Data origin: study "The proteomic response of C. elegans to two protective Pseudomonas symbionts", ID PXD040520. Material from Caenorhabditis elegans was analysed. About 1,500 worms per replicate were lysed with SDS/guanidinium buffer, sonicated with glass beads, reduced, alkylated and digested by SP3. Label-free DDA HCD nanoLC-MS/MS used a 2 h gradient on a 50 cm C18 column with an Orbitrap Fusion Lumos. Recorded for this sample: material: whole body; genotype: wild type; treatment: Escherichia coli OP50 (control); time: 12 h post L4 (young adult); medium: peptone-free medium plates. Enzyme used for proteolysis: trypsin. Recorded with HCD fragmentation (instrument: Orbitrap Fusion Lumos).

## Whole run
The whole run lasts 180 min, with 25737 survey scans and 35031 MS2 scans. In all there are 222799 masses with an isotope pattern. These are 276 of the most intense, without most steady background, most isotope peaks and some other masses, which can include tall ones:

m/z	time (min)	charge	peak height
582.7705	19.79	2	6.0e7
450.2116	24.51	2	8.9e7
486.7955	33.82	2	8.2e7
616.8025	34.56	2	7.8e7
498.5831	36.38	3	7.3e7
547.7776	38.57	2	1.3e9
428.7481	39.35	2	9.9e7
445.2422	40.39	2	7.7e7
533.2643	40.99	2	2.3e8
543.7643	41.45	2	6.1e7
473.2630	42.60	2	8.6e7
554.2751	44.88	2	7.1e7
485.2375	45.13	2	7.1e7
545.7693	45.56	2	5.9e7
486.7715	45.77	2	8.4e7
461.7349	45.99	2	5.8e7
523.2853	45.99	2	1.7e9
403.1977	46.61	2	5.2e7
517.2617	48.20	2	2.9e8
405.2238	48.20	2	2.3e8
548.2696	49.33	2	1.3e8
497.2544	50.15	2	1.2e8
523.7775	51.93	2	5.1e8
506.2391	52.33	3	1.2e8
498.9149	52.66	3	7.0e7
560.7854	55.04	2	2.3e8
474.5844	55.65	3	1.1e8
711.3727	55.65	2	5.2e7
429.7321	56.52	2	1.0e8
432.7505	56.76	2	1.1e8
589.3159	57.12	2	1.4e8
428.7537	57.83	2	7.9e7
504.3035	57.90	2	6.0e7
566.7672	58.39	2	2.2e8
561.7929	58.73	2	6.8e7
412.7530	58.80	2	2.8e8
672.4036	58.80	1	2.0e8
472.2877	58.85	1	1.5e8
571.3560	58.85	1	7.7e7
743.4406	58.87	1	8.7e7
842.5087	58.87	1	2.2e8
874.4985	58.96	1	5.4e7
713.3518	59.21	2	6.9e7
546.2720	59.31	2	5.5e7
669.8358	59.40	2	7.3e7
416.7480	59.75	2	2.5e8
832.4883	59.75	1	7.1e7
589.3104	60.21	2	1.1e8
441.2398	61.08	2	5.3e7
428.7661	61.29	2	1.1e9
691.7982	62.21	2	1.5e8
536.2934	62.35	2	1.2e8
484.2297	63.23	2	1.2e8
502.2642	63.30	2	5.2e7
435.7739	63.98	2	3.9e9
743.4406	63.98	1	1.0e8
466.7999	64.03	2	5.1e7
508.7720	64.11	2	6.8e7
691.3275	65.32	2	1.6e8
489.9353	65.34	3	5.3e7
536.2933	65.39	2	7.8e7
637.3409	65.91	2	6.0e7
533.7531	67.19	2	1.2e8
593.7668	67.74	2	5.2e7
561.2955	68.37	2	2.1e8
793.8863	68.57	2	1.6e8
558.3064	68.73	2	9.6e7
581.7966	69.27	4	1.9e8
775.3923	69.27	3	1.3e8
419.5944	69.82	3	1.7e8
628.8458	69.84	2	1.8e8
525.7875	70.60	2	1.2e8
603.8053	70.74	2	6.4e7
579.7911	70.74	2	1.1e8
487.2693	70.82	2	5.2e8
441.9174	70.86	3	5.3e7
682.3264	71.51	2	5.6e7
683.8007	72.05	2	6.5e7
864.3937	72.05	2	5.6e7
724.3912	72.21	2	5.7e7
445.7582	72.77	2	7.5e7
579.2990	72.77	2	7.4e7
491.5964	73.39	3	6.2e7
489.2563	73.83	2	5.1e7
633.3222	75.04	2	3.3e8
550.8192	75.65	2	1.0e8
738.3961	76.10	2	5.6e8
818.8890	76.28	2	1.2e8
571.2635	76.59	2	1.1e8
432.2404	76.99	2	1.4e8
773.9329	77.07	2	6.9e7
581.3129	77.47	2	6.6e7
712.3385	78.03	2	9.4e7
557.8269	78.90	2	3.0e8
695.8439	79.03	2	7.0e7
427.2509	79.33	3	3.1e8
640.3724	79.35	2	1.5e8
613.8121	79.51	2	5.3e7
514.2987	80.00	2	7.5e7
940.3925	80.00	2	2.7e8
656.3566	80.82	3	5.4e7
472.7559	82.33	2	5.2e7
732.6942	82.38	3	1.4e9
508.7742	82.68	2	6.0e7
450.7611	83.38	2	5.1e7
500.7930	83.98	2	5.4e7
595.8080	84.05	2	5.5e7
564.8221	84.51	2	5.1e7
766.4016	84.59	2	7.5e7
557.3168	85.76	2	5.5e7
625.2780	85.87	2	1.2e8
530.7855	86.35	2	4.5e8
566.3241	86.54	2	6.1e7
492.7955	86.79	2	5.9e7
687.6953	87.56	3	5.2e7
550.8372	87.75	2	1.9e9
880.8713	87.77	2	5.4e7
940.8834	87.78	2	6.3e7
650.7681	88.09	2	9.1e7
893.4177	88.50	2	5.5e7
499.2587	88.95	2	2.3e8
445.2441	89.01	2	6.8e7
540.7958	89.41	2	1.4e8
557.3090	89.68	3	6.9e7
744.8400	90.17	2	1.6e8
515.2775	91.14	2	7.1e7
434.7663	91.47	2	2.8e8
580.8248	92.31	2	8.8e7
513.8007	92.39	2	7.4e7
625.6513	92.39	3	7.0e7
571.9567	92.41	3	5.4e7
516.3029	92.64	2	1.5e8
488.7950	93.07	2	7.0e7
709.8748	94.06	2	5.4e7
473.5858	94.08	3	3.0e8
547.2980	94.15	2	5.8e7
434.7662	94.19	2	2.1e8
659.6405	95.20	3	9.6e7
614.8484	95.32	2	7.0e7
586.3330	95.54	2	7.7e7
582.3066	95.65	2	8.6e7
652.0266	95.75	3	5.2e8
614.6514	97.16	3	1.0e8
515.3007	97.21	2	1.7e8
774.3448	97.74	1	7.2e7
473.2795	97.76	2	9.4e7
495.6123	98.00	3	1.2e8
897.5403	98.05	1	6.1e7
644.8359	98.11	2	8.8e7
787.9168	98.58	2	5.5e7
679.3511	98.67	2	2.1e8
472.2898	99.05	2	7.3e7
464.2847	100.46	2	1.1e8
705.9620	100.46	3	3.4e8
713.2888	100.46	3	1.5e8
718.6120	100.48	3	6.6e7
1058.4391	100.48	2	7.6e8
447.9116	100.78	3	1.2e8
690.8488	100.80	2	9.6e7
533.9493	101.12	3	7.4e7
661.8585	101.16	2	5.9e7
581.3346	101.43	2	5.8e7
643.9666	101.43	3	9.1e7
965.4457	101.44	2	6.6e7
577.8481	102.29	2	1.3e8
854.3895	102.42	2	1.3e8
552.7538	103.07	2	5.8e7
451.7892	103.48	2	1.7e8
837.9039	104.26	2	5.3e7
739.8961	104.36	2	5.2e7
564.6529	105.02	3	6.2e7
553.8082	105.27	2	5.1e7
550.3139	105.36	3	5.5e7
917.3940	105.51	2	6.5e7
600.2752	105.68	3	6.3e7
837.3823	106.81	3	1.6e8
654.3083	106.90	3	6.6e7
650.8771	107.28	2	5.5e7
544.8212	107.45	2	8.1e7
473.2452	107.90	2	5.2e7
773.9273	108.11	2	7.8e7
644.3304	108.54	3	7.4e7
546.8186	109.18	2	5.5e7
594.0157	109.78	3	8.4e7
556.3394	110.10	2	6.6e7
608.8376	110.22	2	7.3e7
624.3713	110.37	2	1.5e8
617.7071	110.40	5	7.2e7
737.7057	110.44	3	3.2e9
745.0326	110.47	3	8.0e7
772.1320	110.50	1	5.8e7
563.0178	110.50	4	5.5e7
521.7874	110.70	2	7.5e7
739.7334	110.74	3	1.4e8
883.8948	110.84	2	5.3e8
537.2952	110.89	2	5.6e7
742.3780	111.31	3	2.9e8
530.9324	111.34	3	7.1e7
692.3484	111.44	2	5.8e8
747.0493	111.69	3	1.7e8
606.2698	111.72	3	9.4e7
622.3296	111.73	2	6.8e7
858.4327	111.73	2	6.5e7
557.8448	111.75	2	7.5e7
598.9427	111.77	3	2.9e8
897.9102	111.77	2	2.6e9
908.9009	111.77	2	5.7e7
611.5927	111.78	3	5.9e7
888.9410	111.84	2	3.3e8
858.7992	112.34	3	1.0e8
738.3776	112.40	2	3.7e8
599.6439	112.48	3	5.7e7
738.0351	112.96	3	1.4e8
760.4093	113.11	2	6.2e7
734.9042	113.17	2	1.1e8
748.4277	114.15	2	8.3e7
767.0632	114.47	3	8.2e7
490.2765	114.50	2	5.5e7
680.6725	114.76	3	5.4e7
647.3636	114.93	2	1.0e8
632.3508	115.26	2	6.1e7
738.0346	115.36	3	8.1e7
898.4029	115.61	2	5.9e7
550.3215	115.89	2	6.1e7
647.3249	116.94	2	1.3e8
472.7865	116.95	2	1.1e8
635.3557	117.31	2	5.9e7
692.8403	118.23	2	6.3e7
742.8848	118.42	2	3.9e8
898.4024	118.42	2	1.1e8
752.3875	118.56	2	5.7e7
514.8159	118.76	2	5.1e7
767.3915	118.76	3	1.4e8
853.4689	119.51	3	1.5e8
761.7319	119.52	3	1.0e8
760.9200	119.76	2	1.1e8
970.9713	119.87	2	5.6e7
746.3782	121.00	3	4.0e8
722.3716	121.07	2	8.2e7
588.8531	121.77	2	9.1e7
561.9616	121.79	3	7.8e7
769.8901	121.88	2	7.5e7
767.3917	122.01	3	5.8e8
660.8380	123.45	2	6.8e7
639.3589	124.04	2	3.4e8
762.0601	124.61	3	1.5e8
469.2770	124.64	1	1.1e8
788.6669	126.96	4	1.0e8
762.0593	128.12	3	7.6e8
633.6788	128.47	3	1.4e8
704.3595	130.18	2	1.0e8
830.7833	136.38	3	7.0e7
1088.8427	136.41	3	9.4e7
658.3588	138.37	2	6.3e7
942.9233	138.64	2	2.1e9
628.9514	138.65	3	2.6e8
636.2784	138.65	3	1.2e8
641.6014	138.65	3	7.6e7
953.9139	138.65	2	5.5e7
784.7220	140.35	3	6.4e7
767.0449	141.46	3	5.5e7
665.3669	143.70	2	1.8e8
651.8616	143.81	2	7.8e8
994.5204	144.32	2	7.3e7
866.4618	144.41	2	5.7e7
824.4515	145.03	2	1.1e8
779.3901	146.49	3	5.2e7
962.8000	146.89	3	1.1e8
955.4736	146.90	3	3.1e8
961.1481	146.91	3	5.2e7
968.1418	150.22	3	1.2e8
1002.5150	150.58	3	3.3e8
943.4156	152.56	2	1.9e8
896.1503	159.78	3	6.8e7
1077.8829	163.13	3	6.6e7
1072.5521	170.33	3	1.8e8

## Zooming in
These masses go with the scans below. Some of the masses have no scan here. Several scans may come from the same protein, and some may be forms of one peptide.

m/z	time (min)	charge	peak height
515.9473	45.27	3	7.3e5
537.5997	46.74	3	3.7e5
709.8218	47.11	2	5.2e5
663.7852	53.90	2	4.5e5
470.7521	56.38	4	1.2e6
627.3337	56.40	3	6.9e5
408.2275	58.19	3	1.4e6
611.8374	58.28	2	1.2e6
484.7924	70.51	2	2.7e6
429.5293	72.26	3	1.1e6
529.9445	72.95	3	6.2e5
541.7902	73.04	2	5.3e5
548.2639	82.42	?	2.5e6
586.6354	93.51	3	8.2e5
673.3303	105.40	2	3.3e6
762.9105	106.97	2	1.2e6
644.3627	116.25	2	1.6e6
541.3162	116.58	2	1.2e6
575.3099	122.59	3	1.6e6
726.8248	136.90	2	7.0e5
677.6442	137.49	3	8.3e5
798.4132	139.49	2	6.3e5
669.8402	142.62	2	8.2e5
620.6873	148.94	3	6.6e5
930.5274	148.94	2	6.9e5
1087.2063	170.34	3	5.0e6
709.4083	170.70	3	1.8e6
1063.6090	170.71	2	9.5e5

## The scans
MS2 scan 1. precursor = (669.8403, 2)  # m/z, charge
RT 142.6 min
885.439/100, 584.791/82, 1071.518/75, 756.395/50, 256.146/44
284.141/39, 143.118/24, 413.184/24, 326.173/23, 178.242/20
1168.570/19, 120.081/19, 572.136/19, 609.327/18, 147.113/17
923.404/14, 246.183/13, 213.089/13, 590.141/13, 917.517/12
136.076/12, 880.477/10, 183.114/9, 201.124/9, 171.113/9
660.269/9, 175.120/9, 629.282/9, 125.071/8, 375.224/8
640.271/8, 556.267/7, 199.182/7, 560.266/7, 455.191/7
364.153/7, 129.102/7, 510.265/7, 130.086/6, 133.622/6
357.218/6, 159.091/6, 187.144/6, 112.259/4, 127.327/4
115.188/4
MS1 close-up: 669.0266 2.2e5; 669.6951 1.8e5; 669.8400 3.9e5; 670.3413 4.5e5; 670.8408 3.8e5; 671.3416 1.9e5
Peak labels: y7 = 885.439, y9++ = 584.791, y8 = 1071.518, y6 = 756.395, int. PW-CO = 256.146, int. PW = 284.141, a2 = 143.118, int. PWE = 413.184, y9 = 1168.570, immonium F = 120.081, y5 = 609.327, y1 = 147.113, y2 = 246.183, b2 = 171.113, y3 = 375.224, int. EFS = 364.153, y1-H2O = 129.102, y1-NH3 = 130.086, y3-H2O = 357.218, immonium W = 159.091
ID: GLPWEFSFEVK
Chance of being right: 99%

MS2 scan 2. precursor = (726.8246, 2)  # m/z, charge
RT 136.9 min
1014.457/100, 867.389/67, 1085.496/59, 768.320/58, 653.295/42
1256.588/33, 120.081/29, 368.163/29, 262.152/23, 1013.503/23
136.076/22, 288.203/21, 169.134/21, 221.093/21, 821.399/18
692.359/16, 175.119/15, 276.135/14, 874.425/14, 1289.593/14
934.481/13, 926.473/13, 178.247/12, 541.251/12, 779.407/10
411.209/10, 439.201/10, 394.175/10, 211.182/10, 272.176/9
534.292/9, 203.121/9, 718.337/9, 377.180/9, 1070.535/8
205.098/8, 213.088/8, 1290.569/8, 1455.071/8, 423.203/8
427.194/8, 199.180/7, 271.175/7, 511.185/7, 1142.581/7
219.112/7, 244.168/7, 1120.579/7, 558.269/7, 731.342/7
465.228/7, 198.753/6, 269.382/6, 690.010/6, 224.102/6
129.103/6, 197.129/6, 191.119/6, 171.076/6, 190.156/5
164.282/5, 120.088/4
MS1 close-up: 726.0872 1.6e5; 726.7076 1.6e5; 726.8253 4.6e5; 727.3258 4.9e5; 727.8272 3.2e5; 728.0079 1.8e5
Peak labels: y8 = 1014.457, y7 = 867.389, y9 = 1085.496, y6 = 768.320, y5 = 653.295, immonium F = 120.081, b3 = 368.163, y2 = 262.152, immonium Y = 136.076, b2 = 221.093, y1 = 175.119, int. GFA = 276.135, y11 = 1289.593, b4 = 439.201, y3 = 377.180, int. GF = 205.098, int. GFAF = 423.203, int. FA = 219.112, int. FA-CO = 191.119
ID: YGFAFVDFEDSR
Chance of being right: 99%

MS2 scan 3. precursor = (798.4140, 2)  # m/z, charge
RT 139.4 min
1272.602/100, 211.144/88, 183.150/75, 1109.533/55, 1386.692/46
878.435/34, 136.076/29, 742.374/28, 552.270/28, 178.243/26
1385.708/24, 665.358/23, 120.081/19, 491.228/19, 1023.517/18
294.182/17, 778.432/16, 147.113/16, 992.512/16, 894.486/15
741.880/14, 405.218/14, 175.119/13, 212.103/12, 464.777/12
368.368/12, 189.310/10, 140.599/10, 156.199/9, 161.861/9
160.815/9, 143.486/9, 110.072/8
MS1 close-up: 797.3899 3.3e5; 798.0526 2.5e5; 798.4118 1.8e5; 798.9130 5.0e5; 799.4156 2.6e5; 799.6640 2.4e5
Peak labels: y10 = 1272.602, b2 = 211.144, a2 = 183.150, y9 = 1109.533, immonium Y = 136.076, y4 = 552.270, y11 = 1385.708, y5 = 665.358, immonium F = 120.081, y2 = 294.182, y6 = 778.432, y1 = 147.113, y12++ = 741.880, y3-H2O = 405.218
ID: LPIYSEDLIEEFK
Chance of being right: 99%

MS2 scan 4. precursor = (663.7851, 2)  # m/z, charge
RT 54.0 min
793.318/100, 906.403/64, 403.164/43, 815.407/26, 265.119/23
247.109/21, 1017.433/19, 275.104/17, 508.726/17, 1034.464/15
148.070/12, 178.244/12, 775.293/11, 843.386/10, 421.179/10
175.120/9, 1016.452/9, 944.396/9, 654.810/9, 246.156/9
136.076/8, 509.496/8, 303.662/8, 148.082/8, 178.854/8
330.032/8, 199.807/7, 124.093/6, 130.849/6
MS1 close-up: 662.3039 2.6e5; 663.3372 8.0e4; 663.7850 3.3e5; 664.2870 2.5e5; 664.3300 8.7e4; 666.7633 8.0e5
Peak labels: y6 = 793.318, y7 = 906.403, b3-H2O = 403.164, a2 = 265.119, y8-NH3 = 1017.433, b2-H2O = 275.104, y8-H2O++ = 508.726, y8 = 1034.464, y1 = 175.120, y8-H2O = 1016.452, y2 = 246.156, immonium Y = 136.076
ID: EYQIEC(+57.02)EEAR
Chance of being right: 99%

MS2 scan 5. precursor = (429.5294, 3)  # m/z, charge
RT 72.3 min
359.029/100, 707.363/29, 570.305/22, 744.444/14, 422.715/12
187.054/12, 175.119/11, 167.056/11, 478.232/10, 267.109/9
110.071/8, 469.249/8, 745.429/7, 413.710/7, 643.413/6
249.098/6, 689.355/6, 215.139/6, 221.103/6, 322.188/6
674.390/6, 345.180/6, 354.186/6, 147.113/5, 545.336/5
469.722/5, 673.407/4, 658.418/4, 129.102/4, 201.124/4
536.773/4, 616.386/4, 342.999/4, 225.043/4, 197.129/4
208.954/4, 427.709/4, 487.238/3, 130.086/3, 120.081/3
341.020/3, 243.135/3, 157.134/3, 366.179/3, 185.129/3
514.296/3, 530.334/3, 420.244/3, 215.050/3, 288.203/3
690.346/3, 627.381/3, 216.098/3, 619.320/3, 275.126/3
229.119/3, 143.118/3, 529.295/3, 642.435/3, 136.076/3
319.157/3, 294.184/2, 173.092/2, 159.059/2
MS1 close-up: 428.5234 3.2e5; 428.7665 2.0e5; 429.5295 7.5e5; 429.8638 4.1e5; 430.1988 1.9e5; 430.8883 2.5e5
Peak labels: y5 = 707.363, y4 = 570.305, y6++ = 422.715, a2 = 187.054, y1 = 175.119, y7-H2O++ = 478.232, immonium H = 110.071, y6-H2O++ = 413.710, y5-H2O = 689.355, y2 = 322.188, y5-H2O++ = 345.180, y5++ = 354.186, y8++ = 536.773, y7++ = 487.238, immonium F = 120.081, int. VEH = 366.179, b2 = 215.050, y5-NH3 = 690.346
ID: C(+39.99)AVEHHTFFR
Chance of being right: 75%

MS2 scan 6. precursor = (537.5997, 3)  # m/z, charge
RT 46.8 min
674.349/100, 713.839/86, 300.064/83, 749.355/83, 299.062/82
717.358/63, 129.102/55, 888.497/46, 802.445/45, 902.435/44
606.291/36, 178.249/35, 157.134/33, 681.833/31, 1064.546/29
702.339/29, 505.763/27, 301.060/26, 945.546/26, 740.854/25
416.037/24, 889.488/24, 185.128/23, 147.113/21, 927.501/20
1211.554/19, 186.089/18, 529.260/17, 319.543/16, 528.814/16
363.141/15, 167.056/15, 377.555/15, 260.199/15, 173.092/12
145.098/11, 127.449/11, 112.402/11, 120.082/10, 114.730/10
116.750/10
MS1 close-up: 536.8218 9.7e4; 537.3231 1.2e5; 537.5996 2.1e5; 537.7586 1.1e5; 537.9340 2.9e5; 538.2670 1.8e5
Peak labels: y6 = 674.349, y12++ = 713.839, y13++ = 749.355, y13-CH4SO++ = 717.358, y7 = 802.445, y10++ = 606.291, a2 = 157.134, y9 = 1064.546, b2 = 185.128, immonium F = 120.082
ID: IASQM(+15.99)FDKPSTVDR
Chance of being right: 90%

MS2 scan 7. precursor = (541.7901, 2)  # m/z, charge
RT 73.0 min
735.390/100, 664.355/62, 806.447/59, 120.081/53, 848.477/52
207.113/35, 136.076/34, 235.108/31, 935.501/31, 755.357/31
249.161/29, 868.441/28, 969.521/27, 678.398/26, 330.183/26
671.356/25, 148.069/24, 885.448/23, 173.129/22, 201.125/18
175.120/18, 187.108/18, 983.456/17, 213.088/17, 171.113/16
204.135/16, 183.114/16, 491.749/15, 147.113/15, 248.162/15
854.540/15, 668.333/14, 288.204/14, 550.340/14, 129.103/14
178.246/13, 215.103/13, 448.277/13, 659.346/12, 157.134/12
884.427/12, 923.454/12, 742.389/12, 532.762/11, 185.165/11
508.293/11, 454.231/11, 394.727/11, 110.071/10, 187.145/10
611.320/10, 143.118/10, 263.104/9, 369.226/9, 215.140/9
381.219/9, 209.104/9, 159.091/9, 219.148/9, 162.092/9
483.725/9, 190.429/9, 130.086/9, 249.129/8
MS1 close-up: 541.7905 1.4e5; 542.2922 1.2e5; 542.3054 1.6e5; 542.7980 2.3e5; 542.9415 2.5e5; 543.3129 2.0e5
Peak labels: y7 = 735.390, y6 = 664.355, immonium F = 120.081, y8 = 848.477, a2 = 207.113, b2 = 235.108, y9 = 935.501, b3-H2O = 330.183, y1 = 147.113, y2 = 248.162, y1-H2O = 129.103, y4 = 448.277, y1-NH3 = 130.086
ID: FSLASETVTK
Chance of being right: 99%

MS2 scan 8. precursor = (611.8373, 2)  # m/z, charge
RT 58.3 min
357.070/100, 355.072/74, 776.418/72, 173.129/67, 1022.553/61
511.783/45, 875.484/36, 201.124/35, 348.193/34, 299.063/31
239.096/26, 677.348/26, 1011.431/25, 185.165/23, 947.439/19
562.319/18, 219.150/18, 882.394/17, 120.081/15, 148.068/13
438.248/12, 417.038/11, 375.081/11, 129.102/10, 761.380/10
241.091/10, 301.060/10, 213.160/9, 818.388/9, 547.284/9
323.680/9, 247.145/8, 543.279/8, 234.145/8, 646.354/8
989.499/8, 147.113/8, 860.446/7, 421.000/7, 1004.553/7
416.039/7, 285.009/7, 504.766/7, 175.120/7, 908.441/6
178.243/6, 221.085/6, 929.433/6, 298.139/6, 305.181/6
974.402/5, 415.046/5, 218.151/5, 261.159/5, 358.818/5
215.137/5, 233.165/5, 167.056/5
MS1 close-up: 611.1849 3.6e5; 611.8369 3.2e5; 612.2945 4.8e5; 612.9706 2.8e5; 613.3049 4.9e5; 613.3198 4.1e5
Peak labels: y7 = 776.418, a2 = 173.129, y9 = 1022.553, y9++ = 511.783, y8 = 875.484, b2 = 201.124, b3 = 348.193, y6 = 677.348, y5 = 562.319, int. FV-CO = 219.150, immonium F = 120.081, y8++ = 438.248, y1-H2O = 129.102, int. FV = 247.145, y2 = 234.145, y1 = 147.113, y9-H2O = 1004.553, y3 = 305.181, int. IF = 261.159, int. IF-CO = 233.165
ID: SIFVVDKEASK
Chance of being right: 99%

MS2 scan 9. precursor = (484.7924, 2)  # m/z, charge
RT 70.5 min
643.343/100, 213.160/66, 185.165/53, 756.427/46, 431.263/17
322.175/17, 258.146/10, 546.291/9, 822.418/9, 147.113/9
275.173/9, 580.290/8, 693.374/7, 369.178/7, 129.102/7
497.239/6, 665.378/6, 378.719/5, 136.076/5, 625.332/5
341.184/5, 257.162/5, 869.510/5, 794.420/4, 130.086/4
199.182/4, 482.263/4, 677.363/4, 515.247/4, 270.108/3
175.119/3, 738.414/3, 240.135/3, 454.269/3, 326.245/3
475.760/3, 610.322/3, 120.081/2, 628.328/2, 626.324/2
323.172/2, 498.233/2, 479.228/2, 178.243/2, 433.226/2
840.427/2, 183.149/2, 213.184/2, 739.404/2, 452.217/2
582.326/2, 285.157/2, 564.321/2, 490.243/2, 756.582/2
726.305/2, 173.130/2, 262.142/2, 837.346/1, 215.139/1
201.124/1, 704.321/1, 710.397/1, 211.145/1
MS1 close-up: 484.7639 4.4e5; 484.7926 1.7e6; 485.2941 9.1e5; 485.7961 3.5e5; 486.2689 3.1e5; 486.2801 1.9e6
Peak labels: y6 = 643.343, b2 = 213.160, a2 = 185.165, y7 = 756.427, y4 = 431.263, y6++ = 322.175, y2-NH3 = 258.146, y5 = 546.291, y1 = 147.113, y2 = 275.173, int. PDGV = 369.178, y1-H2O = 129.102, int. PDGVQ = 497.239, y7++ = 378.719, y6-H2O = 625.332, y2-H2O = 257.162, y8 = 869.510, y1-NH3 = 130.086, int. PDG = 270.108, y7-H2O = 738.414, b3 = 326.245, int. LP-CO = 183.149, y7-NH3 = 739.404, int. GVQ = 285.157, int. LP = 211.145
ID: VLLPDGVQK
Chance of being right: 99%

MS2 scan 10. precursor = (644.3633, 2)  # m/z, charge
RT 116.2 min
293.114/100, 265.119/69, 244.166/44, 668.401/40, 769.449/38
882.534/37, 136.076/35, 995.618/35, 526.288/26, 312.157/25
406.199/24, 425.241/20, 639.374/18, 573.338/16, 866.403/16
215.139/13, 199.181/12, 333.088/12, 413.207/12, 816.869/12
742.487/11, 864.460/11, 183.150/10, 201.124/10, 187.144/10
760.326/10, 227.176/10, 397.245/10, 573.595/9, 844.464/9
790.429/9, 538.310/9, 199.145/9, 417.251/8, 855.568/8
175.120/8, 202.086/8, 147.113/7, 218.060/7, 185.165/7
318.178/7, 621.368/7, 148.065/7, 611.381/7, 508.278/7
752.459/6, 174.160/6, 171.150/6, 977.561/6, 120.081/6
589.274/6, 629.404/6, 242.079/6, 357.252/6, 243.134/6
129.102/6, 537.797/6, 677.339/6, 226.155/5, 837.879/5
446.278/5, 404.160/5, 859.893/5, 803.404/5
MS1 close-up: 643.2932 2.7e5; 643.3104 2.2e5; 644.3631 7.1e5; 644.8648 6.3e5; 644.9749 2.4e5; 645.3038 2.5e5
Peak labels: b2 = 293.114, a2 = 265.119, y2 = 244.166, y6 = 668.401, y7 = 769.449, y8 = 882.534, immonium Y = 136.076, y9 = 995.618, int. PDV = 312.157, b3 = 406.199, int. PDVI = 425.241, int. LT = 215.139, int. IL-CO = 199.181, int. TPDV = 413.207, int. LT-CO = 187.144, int. IL = 227.176, y1 = 147.113, y3 = 357.252, int. EI = 243.134, y1-H2O = 129.102, y2-H2O = 226.155
ID: YEILTPDVIPK
Chance of being right: 99%
Likely interfering peptide: GC(+57.02)DVIIVLVGNK, charge 2, m/z 643.86; its peaks: b2 = 218.060, y3 = 318.178, b3 = 333.088, y4 = 417.251, y6 = 629.404, y7 = 742.487, y8 = 855.568

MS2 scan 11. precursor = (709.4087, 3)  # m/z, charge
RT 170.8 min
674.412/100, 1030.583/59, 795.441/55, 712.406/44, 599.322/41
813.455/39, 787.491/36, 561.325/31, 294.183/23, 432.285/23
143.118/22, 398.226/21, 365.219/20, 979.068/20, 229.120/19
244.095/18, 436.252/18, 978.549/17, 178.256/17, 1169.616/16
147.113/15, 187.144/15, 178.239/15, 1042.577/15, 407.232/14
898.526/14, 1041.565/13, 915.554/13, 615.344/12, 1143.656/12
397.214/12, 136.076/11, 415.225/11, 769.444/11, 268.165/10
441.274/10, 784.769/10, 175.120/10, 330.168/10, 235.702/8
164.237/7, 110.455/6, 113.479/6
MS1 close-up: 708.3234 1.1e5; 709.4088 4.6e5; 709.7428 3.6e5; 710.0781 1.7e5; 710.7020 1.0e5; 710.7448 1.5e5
Peak labels: y6 = 674.412, y9 = 1030.583, int. PPVAAY = 599.322, y7 = 787.491, y5 = 561.325, int. PPV = 294.183, y4 = 432.285, a2 = 143.118, b4 = 365.219, int. ID = 229.120, int. DQ = 244.095, y18++ = 978.549, y1 = 147.113, y8-NH3 = 898.526, y8 = 915.554, y10 = 1143.656, immonium Y = 136.076, b3 = 268.165, int. TID = 330.168
ID: GLPPVAAYLTIDQIIETALK
Chance of being right: 99%

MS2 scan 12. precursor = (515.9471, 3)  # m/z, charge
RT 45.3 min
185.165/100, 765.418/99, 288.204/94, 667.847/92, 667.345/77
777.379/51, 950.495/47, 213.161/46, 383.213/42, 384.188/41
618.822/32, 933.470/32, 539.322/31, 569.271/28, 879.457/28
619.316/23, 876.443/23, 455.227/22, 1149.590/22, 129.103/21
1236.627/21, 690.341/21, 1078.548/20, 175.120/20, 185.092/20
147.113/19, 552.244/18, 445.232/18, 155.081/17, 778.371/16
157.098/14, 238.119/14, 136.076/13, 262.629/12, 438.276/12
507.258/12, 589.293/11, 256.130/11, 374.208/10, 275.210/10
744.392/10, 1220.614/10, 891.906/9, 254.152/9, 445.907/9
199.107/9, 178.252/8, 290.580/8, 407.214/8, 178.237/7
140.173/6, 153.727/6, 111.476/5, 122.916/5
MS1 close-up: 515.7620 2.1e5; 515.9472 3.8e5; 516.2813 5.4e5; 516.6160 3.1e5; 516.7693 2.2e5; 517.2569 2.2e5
Peak labels: a2 = 185.165, y6 = 765.418, y12++ isotope = 667.847, y12++ = 667.345, y8 = 950.495, b2 = 213.161, y6++ = 383.213, int. PSAQ = 384.188, y11++ = 618.822, y8-NH3 = 933.470, y4 = 539.322, int. PSAQAN = 569.271, y7 = 879.457, int. PETYK = 619.316, int. PSAQA = 455.227, y10 = 1149.590, y1-H2O = 129.103, y11 = 1236.627, y9 = 1078.548, int. PS = 185.092, y1 = 147.113, y12+++ = 445.232, int. PS-CO = 157.098, int. PSA-H2O = 238.119, immonium Y = 136.076, y3 = 438.276, int. PSA = 256.130, y6-H2O++ = 374.208, y2 = 275.210
ID: LVPSAQANPETYKK
Chance of being right: 99%

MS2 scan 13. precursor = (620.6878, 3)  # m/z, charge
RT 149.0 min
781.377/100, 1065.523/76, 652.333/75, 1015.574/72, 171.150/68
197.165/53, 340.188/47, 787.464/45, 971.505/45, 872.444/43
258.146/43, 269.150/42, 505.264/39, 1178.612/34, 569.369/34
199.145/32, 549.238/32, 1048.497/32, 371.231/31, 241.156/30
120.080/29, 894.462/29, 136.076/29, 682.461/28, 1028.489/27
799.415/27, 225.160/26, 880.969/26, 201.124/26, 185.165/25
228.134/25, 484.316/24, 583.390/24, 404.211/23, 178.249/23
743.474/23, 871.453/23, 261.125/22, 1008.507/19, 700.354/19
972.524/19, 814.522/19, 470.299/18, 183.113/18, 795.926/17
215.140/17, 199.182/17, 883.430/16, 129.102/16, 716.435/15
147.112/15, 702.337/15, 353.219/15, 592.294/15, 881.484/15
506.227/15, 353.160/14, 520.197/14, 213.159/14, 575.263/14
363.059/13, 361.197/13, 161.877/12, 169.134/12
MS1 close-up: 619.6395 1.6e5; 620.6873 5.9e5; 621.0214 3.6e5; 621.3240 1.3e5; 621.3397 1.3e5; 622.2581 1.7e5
Peak labels: y6 = 781.377, y9 = 1065.523, y5 = 652.333, a2 = 171.150, y2-H2O = 258.146, y4 = 505.264, y10 = 1178.612, b6 = 569.369, b2 = 199.145, y9-NH3 = 1048.497, int. SAVL = 371.231, immonium F = 120.080, y7 = 894.462, y8 = 1008.507, y1-H2O = 129.102, y1 = 147.112, int. EFTQ = 506.227
ID: VVSAVLLLGNLEFTQEK
Chance of being right: 98%

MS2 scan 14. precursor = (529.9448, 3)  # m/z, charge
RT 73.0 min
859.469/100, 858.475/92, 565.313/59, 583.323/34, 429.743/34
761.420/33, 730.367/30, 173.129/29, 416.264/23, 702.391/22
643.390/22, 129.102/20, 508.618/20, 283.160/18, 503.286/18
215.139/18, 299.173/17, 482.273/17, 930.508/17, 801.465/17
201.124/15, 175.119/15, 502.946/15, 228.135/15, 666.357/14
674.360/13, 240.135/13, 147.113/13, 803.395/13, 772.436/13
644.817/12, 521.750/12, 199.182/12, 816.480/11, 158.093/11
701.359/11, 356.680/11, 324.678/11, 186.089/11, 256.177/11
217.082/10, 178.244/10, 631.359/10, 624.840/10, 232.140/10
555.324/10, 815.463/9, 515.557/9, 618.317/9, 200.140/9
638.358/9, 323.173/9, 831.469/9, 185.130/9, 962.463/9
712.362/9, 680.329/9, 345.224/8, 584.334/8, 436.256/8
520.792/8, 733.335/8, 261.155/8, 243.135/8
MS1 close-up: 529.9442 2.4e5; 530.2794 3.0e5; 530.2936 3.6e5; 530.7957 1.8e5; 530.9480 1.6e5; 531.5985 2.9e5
Peak labels: b3 = 299.173, y1 = 175.119, y6 = 674.360, y7 = 803.395, y11++ = 644.817, b9++ = 521.750, a2 = 158.093, y12++ = 701.359, b2 = 186.089, y3 = 345.224
ID: NALLDEKEEAEGLR with an M+1 precursor
Chance of being right: 60%

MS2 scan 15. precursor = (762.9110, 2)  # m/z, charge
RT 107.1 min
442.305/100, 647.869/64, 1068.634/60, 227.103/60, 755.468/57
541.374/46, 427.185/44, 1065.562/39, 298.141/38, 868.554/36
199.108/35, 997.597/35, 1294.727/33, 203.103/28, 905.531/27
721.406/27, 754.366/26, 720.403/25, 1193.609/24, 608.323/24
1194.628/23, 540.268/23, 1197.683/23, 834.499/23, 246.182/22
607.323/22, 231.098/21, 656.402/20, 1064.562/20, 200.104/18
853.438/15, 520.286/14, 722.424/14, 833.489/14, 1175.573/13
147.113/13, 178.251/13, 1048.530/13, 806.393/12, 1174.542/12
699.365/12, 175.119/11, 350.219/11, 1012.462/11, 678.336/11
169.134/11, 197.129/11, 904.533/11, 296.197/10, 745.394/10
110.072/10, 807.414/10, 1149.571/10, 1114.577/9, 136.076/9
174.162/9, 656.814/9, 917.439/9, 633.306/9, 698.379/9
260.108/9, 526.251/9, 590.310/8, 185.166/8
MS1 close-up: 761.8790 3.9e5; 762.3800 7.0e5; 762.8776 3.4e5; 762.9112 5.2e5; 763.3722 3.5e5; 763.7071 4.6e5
Peak labels: y4 = 442.305, y12++ = 647.869, y10 = 1068.634, y7 = 755.468, y5 = 541.374, int. EPEA = 427.185, int. PEA = 298.141, y8 = 868.554, y9 = 997.597, y12 = 1294.727, a2 = 203.103, int. PEAEI = 540.268, y11 = 1197.683, y2 = 246.182, b2 = 231.098, y6 = 656.402, y1 = 147.113, int. VPV = 296.197
ID: TEPEAEIVDVPVVK
Chance of being right: 99%

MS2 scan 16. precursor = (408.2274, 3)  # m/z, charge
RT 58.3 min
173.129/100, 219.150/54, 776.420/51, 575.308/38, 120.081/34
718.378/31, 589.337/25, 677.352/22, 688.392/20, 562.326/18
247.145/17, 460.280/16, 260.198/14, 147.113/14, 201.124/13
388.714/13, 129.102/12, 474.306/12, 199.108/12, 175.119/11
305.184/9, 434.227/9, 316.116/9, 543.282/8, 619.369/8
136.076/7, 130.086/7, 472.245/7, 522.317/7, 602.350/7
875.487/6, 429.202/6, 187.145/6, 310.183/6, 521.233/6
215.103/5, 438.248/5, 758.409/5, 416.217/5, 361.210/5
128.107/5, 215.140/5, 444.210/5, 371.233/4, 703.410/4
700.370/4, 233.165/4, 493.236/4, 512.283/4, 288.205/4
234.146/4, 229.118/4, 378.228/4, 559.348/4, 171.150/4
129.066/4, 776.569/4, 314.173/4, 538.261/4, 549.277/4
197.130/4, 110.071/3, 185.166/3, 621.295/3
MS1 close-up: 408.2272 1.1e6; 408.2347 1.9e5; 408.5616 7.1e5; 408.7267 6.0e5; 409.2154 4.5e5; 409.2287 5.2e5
The same neutral mass as scan 8, at another charge and at about the same time. Shared peaks include scan 8's y1, y2, y3, y5, y6, y7, y8 and y8++.
Peak labels: a2 = 173.129, int. FV-CO = 219.150, y7 = 776.420, immonium F = 120.081, y6 = 677.352, y5 = 562.326, int. FV = 247.145, y1 = 147.113, b2 = 201.124, y7++ = 388.714, y1-H2O = 129.102, y3 = 305.184, y4 = 434.227, y1-NH3 = 130.086, int. VDKE = 472.245, y8 = 875.487, int. VD = 215.103, y8++ = 438.248, y7-H2O = 758.409, y4-H2O = 416.217, int. DKEA = 444.210, y2 = 234.146, int. VVD = 314.173
ID: SIFVVDKEASK
Chance of being right: 99%

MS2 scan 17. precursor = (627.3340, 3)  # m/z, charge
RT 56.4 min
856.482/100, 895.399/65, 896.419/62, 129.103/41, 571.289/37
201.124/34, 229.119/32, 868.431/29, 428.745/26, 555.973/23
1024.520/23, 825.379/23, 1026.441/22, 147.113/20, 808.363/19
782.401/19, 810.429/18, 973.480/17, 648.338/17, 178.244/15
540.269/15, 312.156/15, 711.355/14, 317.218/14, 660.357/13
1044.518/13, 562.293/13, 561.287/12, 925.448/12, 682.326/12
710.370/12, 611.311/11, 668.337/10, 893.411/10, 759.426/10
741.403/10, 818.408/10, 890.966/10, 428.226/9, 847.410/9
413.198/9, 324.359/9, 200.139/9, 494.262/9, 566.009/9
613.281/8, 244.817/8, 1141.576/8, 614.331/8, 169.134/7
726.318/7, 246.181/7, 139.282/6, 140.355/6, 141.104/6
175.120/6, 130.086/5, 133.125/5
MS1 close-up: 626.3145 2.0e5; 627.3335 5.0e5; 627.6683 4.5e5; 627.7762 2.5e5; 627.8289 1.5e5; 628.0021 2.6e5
Peak labels: y8 = 856.482, b9 = 896.419, y1-H2O = 129.103, int. DL-CO = 201.124, int. DL = 229.119, a9 = 868.431, y8++ = 428.745, y16+++ = 555.973, b10 = 1024.520, b8 = 825.379, y1 = 147.113, b8-NH3 = 808.363, b15++ = 782.401, int. PVDLD = 540.269, int. PVD = 312.156, y3 = 317.218, y6 = 660.357, b11++ = 561.287, b13++ = 668.337, y7 = 759.426, y17++ = 890.966, b4 = 428.226, b8++ = 413.198, int. AK = 200.139, y2 = 246.181, y1-NH3 = 130.086
ID: VDGRPGENAKPVDLDAVK
Chance of being right: 99%

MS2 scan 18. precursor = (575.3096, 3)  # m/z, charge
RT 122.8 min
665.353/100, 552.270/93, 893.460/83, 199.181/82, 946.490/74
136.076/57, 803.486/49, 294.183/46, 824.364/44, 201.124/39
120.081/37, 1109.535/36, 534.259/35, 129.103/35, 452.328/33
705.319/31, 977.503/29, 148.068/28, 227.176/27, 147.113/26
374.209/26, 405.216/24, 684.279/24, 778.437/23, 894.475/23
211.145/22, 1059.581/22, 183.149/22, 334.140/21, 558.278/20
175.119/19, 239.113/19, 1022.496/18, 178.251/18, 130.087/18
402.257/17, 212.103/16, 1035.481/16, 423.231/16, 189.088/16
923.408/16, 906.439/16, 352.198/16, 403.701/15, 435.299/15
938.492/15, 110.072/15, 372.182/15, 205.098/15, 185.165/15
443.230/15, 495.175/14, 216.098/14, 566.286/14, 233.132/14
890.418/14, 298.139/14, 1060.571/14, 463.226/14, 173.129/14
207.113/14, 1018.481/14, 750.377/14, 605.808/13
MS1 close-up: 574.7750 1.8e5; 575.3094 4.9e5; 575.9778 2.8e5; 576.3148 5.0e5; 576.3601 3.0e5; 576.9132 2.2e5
Against scan 3, the neutral mass is about 128.09 Da heavier. Recurring here: scan 3's y1, y2, y4, y5, y6 and y9.
Peak labels: y5 = 665.353, y4 = 552.270, y7 = 893.460, int. LI-CO = 199.181, b8 = 946.490, immonium Y = 136.076, y2 = 294.183, immonium F = 120.081, y9 = 1109.535, y4-H2O = 534.259, y1-H2O = 129.103, b4 = 452.328, int. LI = 227.176, y1 = 147.113, int. PIY = 374.209, y3-H2O = 405.216, y6 = 778.437, int. LP = 211.145, b9 = 1059.581, int. LP-CO = 183.149, y8 = 1022.496, y1-NH3 = 130.087, y3 = 423.231, b4-NH3 = 435.299, int. YSED = 495.175
ID: KLPIYSEDLIEEFK
Chance of being right: 99%

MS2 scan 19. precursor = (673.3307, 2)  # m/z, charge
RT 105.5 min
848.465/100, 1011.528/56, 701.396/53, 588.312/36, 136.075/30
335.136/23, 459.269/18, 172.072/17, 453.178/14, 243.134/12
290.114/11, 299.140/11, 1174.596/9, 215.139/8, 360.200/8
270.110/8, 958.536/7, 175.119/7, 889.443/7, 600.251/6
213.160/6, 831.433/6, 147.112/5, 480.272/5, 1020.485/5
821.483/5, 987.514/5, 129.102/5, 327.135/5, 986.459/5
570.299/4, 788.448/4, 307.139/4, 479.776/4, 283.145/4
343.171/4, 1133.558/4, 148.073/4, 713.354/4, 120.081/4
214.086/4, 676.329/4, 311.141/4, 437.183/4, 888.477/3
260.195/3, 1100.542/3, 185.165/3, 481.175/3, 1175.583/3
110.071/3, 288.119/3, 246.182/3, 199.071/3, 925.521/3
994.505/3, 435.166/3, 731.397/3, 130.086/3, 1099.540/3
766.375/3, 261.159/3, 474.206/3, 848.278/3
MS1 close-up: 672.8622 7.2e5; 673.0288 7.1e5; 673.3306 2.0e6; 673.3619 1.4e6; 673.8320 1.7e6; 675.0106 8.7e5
Peak labels: y7 = 848.465, y8 = 1011.528, y6 = 701.396, y5 = 588.312, immonium Y = 136.075, b3 = 335.136, y4 = 459.269, b2 = 172.072, int. IE = 243.134, int. YY-CO = 299.140, y9 = 1174.596, int. IE-CO = 215.139, y3 = 360.200, y1 = 175.119, y7-NH3 = 831.433, int. YY = 327.135, b8 = 986.459, y5-H2O = 570.299, a3 = 307.139, int. YF-CO = 283.145, y3-NH3 = 343.171, immonium F = 120.081, int. YF = 311.141, b4-NH3 = 481.175, y8-NH3 = 994.505, int. FI = 261.159, int. YYF = 474.206
ID: GNYYFIEVNAR
Chance of being right: 99%

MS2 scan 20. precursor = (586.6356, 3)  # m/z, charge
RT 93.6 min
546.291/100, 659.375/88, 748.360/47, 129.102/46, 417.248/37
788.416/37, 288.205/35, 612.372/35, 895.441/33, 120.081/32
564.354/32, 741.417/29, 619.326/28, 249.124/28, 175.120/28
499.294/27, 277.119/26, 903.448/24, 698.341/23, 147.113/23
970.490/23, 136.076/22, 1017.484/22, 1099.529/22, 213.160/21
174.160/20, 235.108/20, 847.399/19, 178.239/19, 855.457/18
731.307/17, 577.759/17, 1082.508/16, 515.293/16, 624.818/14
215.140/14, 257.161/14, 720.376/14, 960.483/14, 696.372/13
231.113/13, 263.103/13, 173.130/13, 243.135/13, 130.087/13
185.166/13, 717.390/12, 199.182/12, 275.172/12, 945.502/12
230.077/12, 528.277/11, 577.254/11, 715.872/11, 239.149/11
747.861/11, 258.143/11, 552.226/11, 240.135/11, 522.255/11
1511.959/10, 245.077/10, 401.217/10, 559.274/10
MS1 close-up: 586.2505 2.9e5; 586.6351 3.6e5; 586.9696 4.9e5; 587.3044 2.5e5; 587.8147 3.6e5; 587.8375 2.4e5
Peak labels: y4 = 546.291, y5 = 659.375, y3 = 417.248, y6 = 788.416, y2 = 288.205, b5 = 612.372, b2-H2O++ = 120.081, b6 = 741.417, y1 = 175.120, b4 = 499.294, y7 = 903.448, b8 = 970.490, y8 = 1017.484, b9 = 1099.529, b7 = 855.457, b9-NH3 = 1082.508, int. LE-CO = 215.140, b2 = 257.161, int. LE = 243.135, int. ND = 230.077, y4-H2O = 528.277, b2-H2O = 239.149, b2-NH3 = 240.135, int. DE = 245.077
ID: KQLELENDELEELR
Chance of being right: 99%

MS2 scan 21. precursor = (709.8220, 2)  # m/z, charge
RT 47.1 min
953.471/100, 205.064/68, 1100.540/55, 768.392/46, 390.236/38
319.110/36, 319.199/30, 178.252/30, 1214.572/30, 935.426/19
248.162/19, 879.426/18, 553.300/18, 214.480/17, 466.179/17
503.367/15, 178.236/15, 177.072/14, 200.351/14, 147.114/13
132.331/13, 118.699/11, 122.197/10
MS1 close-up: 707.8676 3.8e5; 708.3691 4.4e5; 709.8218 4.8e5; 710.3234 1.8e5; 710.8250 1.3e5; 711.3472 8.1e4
Peak labels: y9 = 953.471, b2 = 205.064, y10 = 1100.540, y7 = 768.392, y4 = 390.236, b3 = 319.110, y3 = 319.199, y11 = 1214.572, y2 = 248.162, y8-NH3 = 879.426, y5 = 553.300, b4 = 466.179, a2 = 177.072, y1 = 147.114
ID: M(+15.99)GNFGQTNYAATK
Chance of being right: 99%

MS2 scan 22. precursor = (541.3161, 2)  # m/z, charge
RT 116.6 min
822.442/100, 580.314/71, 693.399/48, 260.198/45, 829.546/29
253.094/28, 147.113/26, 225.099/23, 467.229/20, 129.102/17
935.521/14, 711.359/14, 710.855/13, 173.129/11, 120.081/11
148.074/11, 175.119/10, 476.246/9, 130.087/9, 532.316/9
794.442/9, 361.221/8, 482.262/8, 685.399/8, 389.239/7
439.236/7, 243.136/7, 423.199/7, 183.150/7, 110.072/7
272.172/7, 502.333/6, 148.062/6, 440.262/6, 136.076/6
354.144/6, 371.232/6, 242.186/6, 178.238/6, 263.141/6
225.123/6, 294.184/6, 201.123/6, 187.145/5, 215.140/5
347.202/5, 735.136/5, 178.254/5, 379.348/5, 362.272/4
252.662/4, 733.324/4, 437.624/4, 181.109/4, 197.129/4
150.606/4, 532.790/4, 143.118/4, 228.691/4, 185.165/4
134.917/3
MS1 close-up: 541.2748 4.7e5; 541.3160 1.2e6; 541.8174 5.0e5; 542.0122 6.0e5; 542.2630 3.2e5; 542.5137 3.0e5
Peak labels: nothing assigned
ID: unidentified

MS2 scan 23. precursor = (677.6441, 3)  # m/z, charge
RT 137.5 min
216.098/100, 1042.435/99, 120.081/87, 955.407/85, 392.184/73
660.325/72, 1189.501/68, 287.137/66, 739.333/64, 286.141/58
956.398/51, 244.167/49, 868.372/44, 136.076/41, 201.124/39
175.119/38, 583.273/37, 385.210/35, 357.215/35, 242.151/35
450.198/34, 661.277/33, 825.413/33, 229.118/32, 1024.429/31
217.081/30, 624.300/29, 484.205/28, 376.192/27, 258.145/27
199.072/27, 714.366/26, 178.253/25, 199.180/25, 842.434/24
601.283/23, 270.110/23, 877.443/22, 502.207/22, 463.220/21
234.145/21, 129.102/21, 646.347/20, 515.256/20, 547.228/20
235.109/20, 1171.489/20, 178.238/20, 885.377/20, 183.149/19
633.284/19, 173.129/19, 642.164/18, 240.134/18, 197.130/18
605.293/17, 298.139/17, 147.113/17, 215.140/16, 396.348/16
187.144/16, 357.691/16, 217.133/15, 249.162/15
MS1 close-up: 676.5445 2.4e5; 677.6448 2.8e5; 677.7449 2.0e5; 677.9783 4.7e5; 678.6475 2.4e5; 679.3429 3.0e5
Peak labels: nothing assigned
ID: no confident match

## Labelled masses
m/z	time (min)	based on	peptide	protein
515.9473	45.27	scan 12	LVPSAQANPETYKK	frm-1
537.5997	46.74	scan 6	IASQM(+15.99)FDKPSTVDR	frm-1
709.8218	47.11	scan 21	M(+15.99)GNFGQTNYAATK	dhs-25
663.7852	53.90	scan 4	EYQIEC(+57.02)EEAR	nmy-1
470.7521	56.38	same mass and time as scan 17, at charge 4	VDGRPGENAKPVDLDAVK	pyc-1
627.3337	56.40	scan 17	VDGRPGENAKPVDLDAVK	pyc-1
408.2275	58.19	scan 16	SIFVVDKEASK	pyc-1
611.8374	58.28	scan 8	SIFVVDKEASK	pyc-1
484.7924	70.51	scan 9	VLLPDGVQK	frm-1
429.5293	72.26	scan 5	C(+39.99)AVEHHTFFR (uncertain)	frm-1, if the peptide is right
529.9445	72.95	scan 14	NALLDEKEEAEGLR with an M+1 precursor (uncertain)	nmy-1, if the peptide is right
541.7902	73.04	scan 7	FSLASETVTK	ubr-5
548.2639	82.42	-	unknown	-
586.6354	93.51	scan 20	KQLELENDELEELR	nmy-1
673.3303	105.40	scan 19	GNYYFIEVNAR	pyc-1
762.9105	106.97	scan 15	TEPEAEIVDVPVVK	frm-1
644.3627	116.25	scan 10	YEILTPDVIPK	nmy-1
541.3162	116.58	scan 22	unknown	-
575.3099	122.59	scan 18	KLPIYSEDLIEEFK	nmy-1
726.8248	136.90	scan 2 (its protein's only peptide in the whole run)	YGFAFVDFEDSR	rsp-5 (rests on one peptide)
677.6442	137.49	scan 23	unknown	-
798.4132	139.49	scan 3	LPIYSEDLIEEFK	nmy-1
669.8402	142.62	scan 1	GLPWEFSFEVK	frm-1
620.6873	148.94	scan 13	VVSAVLLLGNLEFTQEK	nmy-1
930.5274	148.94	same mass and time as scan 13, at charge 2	VVSAVLLLGNLEFTQEK	nmy-1
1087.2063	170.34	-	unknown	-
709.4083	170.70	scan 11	GLPPVAAYLTIDQIIETALK	pyc-1
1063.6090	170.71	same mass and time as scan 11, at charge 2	GLPPVAAYLTIDQIIETALK	pyc-1

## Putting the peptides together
- Scans 1, 6, 9, 12 and 15: 5 peptides of Moesin/ezrin/radixin homolog 1 (frm-1, G5EEG8). These scans cover residues 29-37, 93-103, 173-186, 341-354 and 1183-1196 of its 4648 residues. Scan 5 may belong here too.
- Scans 3, 4, 10, 13, 18 and 20: 6 peptides of Myosin-11 (nmy-1, Q20641). These scans cover residues 123-136, 356-372, 727-737, 1653-1662 and 1701-1714 of its 1963 residues. Scan 14 may belong here too.
- Scans 8, 11, 16, 17 and 19: 4 peptides of Pyruvate carboxylase 1 (pyc-1, O17732). These scans cover residues 84-103, 313-323, 970-987 and 1082-1092 of its 1175 residues.